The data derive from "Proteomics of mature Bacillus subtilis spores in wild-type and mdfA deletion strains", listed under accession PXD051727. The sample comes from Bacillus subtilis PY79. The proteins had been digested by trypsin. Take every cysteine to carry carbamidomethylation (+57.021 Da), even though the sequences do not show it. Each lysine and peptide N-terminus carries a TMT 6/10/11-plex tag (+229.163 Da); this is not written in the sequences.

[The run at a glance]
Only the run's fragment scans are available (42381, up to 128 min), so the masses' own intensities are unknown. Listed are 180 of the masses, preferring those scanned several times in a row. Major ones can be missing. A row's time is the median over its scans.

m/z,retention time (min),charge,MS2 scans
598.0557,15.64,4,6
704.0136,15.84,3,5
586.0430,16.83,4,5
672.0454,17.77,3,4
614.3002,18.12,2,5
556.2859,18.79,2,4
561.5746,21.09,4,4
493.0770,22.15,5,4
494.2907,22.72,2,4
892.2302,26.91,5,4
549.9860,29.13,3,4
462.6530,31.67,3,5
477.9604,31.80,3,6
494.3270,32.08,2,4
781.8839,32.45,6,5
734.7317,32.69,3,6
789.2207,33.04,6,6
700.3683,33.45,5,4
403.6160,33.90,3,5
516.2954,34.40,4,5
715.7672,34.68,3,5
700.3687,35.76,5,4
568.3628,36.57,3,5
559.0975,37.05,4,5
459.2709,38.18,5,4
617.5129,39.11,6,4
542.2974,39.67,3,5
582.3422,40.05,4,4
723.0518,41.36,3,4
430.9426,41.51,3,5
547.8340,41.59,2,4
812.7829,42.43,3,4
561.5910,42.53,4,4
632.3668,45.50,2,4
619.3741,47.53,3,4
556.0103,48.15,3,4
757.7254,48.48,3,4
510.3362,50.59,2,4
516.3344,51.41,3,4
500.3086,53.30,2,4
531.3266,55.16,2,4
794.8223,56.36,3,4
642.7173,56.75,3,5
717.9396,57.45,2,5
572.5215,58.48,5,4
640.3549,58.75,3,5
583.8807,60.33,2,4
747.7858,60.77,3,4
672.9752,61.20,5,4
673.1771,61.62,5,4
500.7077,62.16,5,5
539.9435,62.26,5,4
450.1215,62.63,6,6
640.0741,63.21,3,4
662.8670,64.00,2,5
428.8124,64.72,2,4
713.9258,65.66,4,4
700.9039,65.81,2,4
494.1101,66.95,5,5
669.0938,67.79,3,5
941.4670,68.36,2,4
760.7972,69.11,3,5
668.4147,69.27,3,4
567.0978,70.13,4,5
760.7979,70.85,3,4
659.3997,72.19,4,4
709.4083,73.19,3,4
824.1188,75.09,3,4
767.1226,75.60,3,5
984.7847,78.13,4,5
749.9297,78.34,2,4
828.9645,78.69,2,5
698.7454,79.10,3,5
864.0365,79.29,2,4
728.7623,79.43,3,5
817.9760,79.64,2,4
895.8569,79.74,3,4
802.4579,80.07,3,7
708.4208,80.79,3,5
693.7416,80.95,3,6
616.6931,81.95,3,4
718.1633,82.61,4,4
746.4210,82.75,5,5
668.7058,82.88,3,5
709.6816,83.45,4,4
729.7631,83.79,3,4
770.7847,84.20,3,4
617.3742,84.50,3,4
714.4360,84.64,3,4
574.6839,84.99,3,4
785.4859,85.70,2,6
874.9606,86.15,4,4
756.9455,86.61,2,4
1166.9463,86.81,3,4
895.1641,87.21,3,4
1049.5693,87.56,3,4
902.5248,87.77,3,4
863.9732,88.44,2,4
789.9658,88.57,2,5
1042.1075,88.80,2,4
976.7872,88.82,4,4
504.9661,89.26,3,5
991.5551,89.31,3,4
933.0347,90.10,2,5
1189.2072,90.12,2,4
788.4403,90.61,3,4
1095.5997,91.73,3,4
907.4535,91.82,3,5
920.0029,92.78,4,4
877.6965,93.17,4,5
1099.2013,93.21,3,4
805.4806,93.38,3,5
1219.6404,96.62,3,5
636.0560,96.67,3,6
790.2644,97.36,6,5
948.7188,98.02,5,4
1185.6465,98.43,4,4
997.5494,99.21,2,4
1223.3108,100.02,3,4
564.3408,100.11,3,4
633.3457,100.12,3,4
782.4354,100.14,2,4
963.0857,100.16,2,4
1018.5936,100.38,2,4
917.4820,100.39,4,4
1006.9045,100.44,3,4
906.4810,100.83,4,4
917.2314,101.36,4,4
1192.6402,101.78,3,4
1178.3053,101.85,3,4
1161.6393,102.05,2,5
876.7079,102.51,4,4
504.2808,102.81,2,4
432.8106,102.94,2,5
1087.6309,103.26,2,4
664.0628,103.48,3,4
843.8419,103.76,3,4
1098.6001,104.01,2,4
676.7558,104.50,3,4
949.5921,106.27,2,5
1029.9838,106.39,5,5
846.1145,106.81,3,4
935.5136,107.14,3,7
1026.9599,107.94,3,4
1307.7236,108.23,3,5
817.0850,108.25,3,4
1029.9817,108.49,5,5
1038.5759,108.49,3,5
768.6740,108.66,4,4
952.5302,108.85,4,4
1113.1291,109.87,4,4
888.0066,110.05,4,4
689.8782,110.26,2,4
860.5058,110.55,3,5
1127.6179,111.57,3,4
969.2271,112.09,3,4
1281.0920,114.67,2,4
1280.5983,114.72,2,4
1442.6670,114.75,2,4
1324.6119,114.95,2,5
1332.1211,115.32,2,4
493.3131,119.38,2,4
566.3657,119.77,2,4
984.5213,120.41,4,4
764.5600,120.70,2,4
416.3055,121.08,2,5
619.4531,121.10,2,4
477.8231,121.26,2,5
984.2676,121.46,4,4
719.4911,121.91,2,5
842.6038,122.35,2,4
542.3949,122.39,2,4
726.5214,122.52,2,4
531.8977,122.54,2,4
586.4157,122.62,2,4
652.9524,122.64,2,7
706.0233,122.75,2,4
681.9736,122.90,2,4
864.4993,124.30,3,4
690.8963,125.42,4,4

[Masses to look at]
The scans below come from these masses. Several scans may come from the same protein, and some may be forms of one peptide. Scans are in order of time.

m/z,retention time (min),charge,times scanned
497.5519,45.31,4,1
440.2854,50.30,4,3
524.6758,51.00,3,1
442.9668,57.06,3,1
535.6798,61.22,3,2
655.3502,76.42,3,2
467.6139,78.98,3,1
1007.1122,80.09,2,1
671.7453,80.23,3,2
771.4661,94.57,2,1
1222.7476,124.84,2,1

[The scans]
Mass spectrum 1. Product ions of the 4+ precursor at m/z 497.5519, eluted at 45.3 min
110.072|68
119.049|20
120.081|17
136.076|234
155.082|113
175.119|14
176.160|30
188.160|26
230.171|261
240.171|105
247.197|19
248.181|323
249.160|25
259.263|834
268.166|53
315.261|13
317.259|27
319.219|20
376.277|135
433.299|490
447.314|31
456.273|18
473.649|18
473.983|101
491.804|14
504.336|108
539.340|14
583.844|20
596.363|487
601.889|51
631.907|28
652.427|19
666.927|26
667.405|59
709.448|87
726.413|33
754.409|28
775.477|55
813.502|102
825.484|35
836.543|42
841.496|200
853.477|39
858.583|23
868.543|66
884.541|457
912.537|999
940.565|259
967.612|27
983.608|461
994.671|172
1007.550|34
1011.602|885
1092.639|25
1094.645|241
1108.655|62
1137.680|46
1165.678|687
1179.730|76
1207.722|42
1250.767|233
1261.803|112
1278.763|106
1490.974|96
Candidates: unknown

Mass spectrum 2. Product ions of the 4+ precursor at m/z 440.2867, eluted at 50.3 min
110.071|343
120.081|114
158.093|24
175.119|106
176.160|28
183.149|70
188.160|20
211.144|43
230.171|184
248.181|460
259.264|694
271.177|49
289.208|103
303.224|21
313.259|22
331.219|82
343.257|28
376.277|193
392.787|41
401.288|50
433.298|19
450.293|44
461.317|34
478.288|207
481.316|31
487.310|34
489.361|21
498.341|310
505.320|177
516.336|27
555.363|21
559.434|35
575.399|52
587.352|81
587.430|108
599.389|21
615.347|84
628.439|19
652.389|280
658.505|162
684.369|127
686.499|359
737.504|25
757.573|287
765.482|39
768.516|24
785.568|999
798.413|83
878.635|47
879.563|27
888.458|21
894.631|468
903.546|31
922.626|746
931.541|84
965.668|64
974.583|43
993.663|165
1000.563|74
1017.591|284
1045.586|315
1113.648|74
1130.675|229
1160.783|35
Candidates:
#1 KVVHAIFEK | 99%
From: Uncharacterized protein YbxB (ybxB, P37872)
Identified fragments:
  110.071 imm H
  120.081 imm F
  230.171 intact tag
  376.277 y1
  478.288 y6-H2O^2
  487.310 y2-H2O
  505.320 y2
  559.434 a1
  587.430 b1
  652.389 y3
  658.505 a2
  686.499 b2
  757.573 a3
  785.568 b3
  879.563 prec^2
  894.631 a4
  922.626 b4
  965.668 a5
  993.663 b5

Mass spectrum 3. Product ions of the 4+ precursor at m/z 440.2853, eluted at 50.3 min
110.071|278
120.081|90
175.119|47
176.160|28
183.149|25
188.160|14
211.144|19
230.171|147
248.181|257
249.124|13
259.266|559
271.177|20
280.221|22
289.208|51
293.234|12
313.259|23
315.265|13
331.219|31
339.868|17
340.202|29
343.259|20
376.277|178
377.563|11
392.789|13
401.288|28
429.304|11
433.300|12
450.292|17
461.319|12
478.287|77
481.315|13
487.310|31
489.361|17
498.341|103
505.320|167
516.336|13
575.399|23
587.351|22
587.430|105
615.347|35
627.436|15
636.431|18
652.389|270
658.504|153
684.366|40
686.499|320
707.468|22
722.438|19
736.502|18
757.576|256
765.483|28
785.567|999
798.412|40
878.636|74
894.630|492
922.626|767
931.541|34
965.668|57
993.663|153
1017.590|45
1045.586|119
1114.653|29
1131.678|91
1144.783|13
The same precursor as scan 2 and at about the same time. Recurring here: that scan's b1, b2, b3, b4, b5, y1, y2 and y3.
Candidates:
#1 KVVHAIFEK | 99%
From: Uncharacterized protein YbxB (ybxB, P37872)
Identified fragments:
  110.071 imm H
  120.081 imm F
  230.171 intact tag
  376.277 y1
  478.287 y6-H2O^2
  487.310 y2-H2O
  505.320 y2
  587.430 b1
  652.389 y3
  658.504 a2
  686.499 b2
  757.576 a3
  785.567 b3
  894.630 a4
  922.626 b4
  965.668 a5
  993.663 b5

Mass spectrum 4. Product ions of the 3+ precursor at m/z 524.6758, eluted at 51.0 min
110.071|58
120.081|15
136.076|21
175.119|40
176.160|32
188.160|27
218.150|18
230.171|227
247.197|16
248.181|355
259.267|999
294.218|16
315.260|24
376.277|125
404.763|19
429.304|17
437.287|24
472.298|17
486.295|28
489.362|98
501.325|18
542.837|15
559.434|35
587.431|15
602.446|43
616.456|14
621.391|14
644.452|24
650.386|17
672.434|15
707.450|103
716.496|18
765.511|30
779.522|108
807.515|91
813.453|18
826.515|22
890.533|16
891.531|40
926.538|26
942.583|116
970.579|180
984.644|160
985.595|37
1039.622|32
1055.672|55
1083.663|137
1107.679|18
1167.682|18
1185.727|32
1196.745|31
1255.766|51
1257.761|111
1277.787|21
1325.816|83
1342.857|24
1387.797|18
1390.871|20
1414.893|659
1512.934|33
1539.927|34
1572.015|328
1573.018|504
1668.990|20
Candidates:
#1 KGYYIIK | 99%
From: Uncharacterized protein YbxB (ybxB, P37872)
Identified fragments:
  136.076 imm Y
  230.171 intact tag
  294.218 b1^2
  376.277 y1
  489.362 y2
  559.434 a1
  587.431 b1
  602.446 y3
  616.456 a2
  644.452 b2
  765.511 y4
  779.522 a3
  807.515 b3
  942.583 a4
  970.579 b4
  985.595 y6
  1055.672 a5
  1083.663 b5
  1196.745 b6
  1572.015 prec
  1573.018 prec M+1

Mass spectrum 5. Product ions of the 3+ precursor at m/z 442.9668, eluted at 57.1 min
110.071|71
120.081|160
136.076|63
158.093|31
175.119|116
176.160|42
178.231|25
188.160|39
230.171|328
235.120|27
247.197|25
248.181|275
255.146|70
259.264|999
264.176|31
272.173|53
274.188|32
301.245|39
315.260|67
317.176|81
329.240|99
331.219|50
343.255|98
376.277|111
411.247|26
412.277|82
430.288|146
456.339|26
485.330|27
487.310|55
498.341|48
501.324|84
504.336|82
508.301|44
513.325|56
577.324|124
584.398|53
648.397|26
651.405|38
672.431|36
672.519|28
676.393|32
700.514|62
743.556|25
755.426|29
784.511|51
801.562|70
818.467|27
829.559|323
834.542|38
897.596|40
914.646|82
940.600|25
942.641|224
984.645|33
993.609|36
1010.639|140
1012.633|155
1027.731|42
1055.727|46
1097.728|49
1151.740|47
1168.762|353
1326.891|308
Candidates:
#1 LKELIPR | 99%
From: Elongation factor 4 (lepA, P37949)
Identified fragments:
  158.093 y1-NH3
  175.119 y1
  230.171 intact tag
  255.146 y2-NH3
  272.173 y2
  315.260 a1
  343.255 b1
  498.341 y4
  672.519 a2
  700.514 b2
  801.562 a3
  829.559 b3
  914.646 a4
  942.641 b4
  984.645 y6
  1027.731 a5
  1055.727 b5
  1326.891 prec

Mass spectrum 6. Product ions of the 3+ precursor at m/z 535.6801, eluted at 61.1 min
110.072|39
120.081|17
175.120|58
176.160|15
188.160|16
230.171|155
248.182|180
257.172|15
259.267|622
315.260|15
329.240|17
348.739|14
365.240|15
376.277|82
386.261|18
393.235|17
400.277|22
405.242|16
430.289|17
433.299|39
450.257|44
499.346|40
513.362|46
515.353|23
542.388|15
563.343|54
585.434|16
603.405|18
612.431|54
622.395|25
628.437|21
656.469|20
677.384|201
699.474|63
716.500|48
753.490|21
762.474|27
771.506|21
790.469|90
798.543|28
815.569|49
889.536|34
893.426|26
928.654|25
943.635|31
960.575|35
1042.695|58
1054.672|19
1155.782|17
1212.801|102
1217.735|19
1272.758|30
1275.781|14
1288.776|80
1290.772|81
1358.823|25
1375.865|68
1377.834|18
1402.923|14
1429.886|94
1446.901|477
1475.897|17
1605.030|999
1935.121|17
Candidates:
#1 YGINIVAIKR | 99%
From: Ktr system potassium uptake protein C (ktrC, P39760)
Identified fragments:
  175.120 y1
  230.171 intact tag
  365.240 a1
  393.235 b1
  450.257 b2
  515.353 y2-NH3
  542.388 internal-AIK
  563.343 b3
  628.437 y3-NH3
  677.384 b4
  699.474 y4-NH3
  716.500 y4
  762.474 a5
  790.469 b5
  798.543 y5-NH3
  815.569 y5
  889.536 b6
  928.654 y6
  960.575 b7
  1042.695 y7
  1155.782 y8
  1212.801 y9
  1605.030 prec

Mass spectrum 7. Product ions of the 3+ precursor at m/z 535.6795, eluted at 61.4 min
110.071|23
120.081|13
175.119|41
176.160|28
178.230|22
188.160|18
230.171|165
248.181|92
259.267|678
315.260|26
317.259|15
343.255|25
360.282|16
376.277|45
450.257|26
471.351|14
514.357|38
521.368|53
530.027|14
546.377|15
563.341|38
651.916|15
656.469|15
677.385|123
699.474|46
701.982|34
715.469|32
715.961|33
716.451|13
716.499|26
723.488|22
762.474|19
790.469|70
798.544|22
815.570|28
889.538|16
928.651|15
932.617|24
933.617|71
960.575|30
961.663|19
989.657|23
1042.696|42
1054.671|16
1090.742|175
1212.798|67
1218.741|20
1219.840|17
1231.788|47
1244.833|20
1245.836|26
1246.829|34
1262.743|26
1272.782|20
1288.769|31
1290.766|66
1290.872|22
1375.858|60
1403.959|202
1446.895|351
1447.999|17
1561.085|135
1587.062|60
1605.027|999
The same precursor as scan 6 and at about the same time. Recurring here: that scan's b6, b7, y1, y4, y5, y6, y7 and y9.
Candidates:
#1 YGINIVAIKR | 90%
From: Ktr system potassium uptake protein C (ktrC, P39760)
Identified fragments:
  175.119 y1
  230.171 intact tag
  450.257 b2
  563.341 b3
  677.385 b4
  699.474 y4-NH3
  715.961 b9^2
  716.499 y4
  762.474 a5
  790.469 b5
  798.544 y5-NH3
  815.570 y5
  889.538 b6
  928.651 y6
  960.575 b7
  1042.696 y7
  1212.798 y9
  1605.027 prec

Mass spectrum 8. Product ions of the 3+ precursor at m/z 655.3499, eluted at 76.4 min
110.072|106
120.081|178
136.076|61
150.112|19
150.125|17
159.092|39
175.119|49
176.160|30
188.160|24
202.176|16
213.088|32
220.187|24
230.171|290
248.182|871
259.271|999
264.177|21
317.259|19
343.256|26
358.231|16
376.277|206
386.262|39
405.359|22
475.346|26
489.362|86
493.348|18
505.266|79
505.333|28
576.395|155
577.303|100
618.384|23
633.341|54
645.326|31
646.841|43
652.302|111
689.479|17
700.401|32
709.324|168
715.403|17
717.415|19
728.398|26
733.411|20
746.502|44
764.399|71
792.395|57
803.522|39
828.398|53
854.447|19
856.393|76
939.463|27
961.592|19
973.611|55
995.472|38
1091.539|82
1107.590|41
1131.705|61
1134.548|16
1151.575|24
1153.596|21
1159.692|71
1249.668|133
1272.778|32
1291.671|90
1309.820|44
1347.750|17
Candidates:
#1 AGM(+15.99)M(+15.99)GFFGTGGLSLK | 99%
From: Polyketide biosynthesis protein PksE (pksE, O34787)
Identified fragments:
  120.081 imm F
  230.171 intact tag
  358.231 b2
  376.277 y1
  489.362 y2
  505.266 b3
  576.395 y3
  645.326 b5-CH4SO
  652.302 b4
  689.479 y4
  709.324 b5
  746.502 y5
  792.395 b6-CH4SO
  803.522 y6
  828.398 a6
  856.393 b6
  939.463 b7-CH4SO
  961.592 y8

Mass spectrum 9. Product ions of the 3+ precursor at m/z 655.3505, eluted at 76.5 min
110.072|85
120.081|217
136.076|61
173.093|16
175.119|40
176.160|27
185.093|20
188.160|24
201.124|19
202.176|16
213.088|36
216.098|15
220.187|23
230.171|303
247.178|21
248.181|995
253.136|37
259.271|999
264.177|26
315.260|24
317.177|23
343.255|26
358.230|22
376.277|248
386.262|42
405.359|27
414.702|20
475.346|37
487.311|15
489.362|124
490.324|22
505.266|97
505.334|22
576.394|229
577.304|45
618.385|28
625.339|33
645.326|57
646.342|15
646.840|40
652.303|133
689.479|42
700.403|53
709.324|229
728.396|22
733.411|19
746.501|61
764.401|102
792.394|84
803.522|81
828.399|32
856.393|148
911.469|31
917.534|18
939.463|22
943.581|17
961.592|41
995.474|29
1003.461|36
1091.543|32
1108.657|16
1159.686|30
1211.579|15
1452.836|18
The same precursor as scan 8 and at about the same time. Shared peaks include that scan's b6, y1, y2, y3, y4, y5, y6 and y8.
Candidates:
#1 AGM(+15.99)M(+15.99)GFFGTGGLSLK | 99%
From: Polyketide biosynthesis protein PksE (pksE, O34787)
Identified fragments:
  120.081 imm F
  216.098 internal-GTG
  230.171 intact tag
  358.230 b2
  376.277 y1
  489.362 y2
  505.266 b3
  576.394 y3
  645.326 b5-CH4SO
  652.303 b4
  689.479 y4
  709.324 b5
  746.501 y5
  792.394 b6-CH4SO
  803.522 y6
  828.399 a6
  856.393 b6
  939.463 b7-CH4SO
  943.581 y8-H2O
  961.592 y8
  1003.461 b7
  1108.657 y9
  1211.579 b11-CH4SO

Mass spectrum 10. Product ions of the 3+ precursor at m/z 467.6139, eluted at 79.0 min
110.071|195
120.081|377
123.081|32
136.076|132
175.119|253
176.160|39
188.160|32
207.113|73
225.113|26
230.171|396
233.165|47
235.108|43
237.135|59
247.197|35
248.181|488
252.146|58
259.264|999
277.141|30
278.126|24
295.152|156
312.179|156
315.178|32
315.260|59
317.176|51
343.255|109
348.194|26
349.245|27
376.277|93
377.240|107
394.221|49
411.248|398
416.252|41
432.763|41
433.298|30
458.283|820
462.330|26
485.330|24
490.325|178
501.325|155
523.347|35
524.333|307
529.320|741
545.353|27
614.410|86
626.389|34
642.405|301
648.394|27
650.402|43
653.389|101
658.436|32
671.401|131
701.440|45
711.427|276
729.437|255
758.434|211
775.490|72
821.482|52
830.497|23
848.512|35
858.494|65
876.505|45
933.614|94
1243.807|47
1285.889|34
Candidates:
#1 IDALSFIVHR via the M+1 peak | 99%
From: Elongation factor 4 (lepA, P37949)
Identified fragments:
  110.071 imm H
  120.081 imm F
  175.119 y1
  207.113 internal-SF-CO
  230.171 intact tag
  235.108 internal-SF
  237.135 internal-VH
  295.152 y2-NH3
  312.179 y2
  315.260 a1
  343.255 b1
  348.194 internal-LSF
  394.221 y3-NH3
  411.248 y3
  458.283 b2
  501.325 a3
  524.333 y4
  529.320 b3
  614.410 a4
  642.405 b4
  671.401 y5
  701.440 a5
  711.427 b5-H2O
  729.437 b5
  758.434 y6
  848.512 a6
  858.494 b6-H2O
  876.505 b6

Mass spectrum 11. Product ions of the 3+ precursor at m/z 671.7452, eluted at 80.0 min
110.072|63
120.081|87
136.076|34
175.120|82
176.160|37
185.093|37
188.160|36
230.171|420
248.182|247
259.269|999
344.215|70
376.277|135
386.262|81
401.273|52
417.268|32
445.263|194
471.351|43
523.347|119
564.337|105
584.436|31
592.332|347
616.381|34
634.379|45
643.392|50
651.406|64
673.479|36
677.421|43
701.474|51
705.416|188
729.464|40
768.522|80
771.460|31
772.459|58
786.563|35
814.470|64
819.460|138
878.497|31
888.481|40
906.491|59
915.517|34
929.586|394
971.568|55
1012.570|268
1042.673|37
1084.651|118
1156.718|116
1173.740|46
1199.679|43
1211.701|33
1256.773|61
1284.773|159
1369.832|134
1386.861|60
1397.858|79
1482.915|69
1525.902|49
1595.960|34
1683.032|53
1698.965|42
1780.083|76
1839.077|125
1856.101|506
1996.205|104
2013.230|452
Candidates:
#1 NKIDINQLQSLLR | 99%
From: UPF0702 transmembrane protein YetF (yetF, O31533)
Identified fragments:
  175.120 y1
  230.171 intact tag
  344.215 b1
  616.381 y5
  634.379 b7-NH3^2
  673.479 a2
  701.474 b2
  729.464 y6
  786.563 a3
  929.586 b4
  971.568 y8
  1042.673 b5
  1084.651 y9
  1156.718 b6
  1199.679 y10
  1256.773 a7
  1284.773 b7
  1397.858 b8
  2013.230 prec
Likely co-fragmented peptide: NTFINSPSLLKPTYQFK (4+), giving y1 376.277, b2 445.263, y2 523.347, b3 592.332, y3 651.406, b4 705.416, y4 814.470, b5 819.460, b6 906.491, y5 915.517, y6 1012.570, y7 1369.832, y8 1482.915, y10 1683.032, y11 1780.083

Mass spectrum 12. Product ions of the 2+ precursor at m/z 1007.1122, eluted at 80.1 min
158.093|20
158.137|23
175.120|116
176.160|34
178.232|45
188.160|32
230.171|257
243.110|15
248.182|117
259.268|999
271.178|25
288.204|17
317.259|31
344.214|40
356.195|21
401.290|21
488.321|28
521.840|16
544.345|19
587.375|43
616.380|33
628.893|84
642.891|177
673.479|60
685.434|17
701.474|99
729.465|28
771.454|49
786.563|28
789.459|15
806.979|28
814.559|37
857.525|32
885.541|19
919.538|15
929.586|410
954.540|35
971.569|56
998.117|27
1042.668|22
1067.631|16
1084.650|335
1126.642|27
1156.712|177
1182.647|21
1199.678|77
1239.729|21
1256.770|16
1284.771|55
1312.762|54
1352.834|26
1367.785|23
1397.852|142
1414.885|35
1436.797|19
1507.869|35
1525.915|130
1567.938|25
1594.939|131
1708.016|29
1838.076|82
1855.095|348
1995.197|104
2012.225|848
The same neutral mass as scan 11, in a different charge state and at about the same time. The peaks in common include that scan's b7, b8, y1, y5, y6, y8, y9 and y10.
Candidates:
#1 NKIDINQLQSLLR | 99%
From: UPF0702 transmembrane protein YetF (yetF, O31533)
Identified fragments:
  158.093 y1-NH3
  175.120 y1
  230.171 intact tag
  243.110 internal-NQ
  271.178 y2-NH3
  288.204 y2
  344.214 b1
  356.195 internal-INQ
  401.290 y3
  488.321 y4
  616.380 y5
  642.891 b7^2
  673.479 a2
  701.474 b2
  729.465 y6
  786.563 a3
  806.979 b10^2
  814.559 b3
  857.525 y7
  929.586 b4
  954.540 y8-NH3
  971.569 y8
  998.117 prec-H2O^2
  1042.668 b5
  1067.631 y9-NH3
  1084.650 y9
  1156.712 b6
  1182.647 y10-NH3
  1199.678 y10
  1256.770 a7
  1284.771 b7
  1312.762 y11
  1397.852 b8
  1525.915 b9
  1594.939 b10-H2O
  1708.016 b11-H2O

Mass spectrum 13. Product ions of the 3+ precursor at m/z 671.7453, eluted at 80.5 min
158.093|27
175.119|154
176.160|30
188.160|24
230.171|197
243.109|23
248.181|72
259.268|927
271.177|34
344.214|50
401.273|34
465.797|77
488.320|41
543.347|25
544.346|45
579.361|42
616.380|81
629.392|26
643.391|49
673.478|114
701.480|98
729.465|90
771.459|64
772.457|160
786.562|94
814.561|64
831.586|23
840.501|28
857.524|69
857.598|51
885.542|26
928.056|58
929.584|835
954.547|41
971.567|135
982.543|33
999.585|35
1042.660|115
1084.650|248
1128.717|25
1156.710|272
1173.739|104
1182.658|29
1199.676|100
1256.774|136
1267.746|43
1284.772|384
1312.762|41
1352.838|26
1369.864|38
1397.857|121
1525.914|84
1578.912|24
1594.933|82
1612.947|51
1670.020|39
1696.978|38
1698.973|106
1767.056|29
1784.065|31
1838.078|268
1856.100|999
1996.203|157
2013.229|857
The same precursor as scan 11. Recurring here: scan 11's b7, b8, y1, y5, y6, y8, y9 and y10.
Candidates:
#1 NKIDINQLQSLLR | 99%
From: UPF0702 transmembrane protein YetF (yetF, O31533)
Identified fragments:
  158.093 y1-NH3
  175.119 y1
  230.171 intact tag
  243.109 internal-NQ
  271.177 y2-NH3
  344.214 b1
  488.320 y4
  616.380 y5
  673.478 a2
  729.465 y6
  786.562 a3
  814.561 b3
  840.501 y7-NH3
  857.524 y7
  929.584 b4
  954.547 y8-NH3
  971.567 y8
  1042.660 b5
  1084.650 y9
  1128.717 a6
  1156.710 b6
  1182.658 y10-NH3
  1199.676 y10
  1256.774 a7
  1267.746 b7-NH3
  1284.772 b7
  1312.762 y11
  1369.864 a8
  1397.857 b8
  1525.914 b9
  1594.933 b10-H2O
  1612.947 b10
  1670.020 y12
  2013.229 prec

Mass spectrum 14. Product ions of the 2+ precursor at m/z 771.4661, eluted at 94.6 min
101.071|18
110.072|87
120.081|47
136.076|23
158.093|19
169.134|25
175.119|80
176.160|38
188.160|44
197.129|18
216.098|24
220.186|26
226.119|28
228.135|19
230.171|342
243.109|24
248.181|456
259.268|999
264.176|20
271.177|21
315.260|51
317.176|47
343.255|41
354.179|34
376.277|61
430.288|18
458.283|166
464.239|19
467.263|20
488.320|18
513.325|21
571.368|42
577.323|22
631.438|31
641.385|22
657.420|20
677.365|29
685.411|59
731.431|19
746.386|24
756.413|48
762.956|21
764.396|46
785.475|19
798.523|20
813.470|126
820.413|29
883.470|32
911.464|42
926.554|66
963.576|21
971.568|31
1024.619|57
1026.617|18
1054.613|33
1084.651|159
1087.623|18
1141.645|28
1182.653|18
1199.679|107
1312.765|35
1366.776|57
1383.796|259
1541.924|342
Against scan 12, this peptide measures about 471.29 Da lighter. Recurring here: scan 12's y1, y4, y8, y9 and y10. Moved by the same mass: that scan's b4 to 458.283 (b2 here), b5 to 571.368 (b3 here), b6 to 685.411 (b4 here), b7 to 813.470 (b5 here), b8 to 926.554 (b6 here).
Candidates:
#1 IDINQLQSLLR | 99%
From: UPF0702 transmembrane protein YetF (yetF, O31533)
Identified fragments:
  101.071 imm Q
  158.093 y1-NH3
  175.119 y1
  230.171 intact tag
  271.177 y2-NH3
  315.260 a1
  343.255 b1
  430.288 a2
  458.283 b2
  488.320 y4
  571.368 b3
  657.420 a4
  685.411 b4
  762.956 prec-NH3^2
  785.475 a5
  813.470 b5
  926.554 b6
  971.568 y8
  1026.617 a7
  1054.613 b7
  1084.651 y9
  1141.645 b8
  1182.653 y10-NH3
  1199.679 y10
  1541.924 prec

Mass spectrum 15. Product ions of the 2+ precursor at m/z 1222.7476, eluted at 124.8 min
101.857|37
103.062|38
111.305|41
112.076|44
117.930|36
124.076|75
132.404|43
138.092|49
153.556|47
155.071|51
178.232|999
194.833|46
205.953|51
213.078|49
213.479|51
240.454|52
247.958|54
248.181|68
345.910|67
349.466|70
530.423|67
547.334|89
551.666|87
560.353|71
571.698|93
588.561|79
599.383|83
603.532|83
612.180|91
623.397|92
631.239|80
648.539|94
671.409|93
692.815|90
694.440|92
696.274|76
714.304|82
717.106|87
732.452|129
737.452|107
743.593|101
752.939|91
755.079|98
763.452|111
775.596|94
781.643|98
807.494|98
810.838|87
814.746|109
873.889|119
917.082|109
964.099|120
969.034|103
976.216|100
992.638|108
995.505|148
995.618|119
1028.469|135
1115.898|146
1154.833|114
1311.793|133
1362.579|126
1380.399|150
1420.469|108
Candidates: no peptide assigned

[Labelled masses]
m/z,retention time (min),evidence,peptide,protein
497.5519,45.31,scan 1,unlabelled,-
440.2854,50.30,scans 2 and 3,KVVHAIFEK,ybxB
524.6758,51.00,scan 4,KGYYIIK,ybxB
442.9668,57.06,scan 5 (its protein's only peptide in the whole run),LKELIPR,lepA (rests on one peptide)
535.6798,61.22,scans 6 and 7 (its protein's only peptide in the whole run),YGINIVAIKR,ktrC (rests on one peptide)
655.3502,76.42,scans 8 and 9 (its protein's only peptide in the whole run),AGM(+15.99)M(+15.99)GFFGTGGLSLK,pksE (rests on one peptide)
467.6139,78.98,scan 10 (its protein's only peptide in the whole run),IDALSFIVHR via the M+1 peak,lepA (rests on one peptide)
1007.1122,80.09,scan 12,NKIDINQLQSLLR,yetF
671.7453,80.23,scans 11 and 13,NKIDINQLQSLLR,yetF
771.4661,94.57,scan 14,IDINQLQSLLR,yetF
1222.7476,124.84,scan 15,unlabelled,-

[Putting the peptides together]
- Scans 2, 3 and 4: 2 peptides of Uncharacterized protein YbxB (ybxB, P37872). These scans cover residues 141-149 and 191-197 of its 201 residues.
- Scans 5 and 10: 2 peptides of Elongation factor 4 (lepA, P37949). These scans cover residues 503-512 and 526-532 of its 612 residues.
- Scans 11, 12, 13 and 14: 2 peptides of UPF0702 transmembrane protein YetF (yetF, O31533). These scans cover residues 111-123 of its 231 residues.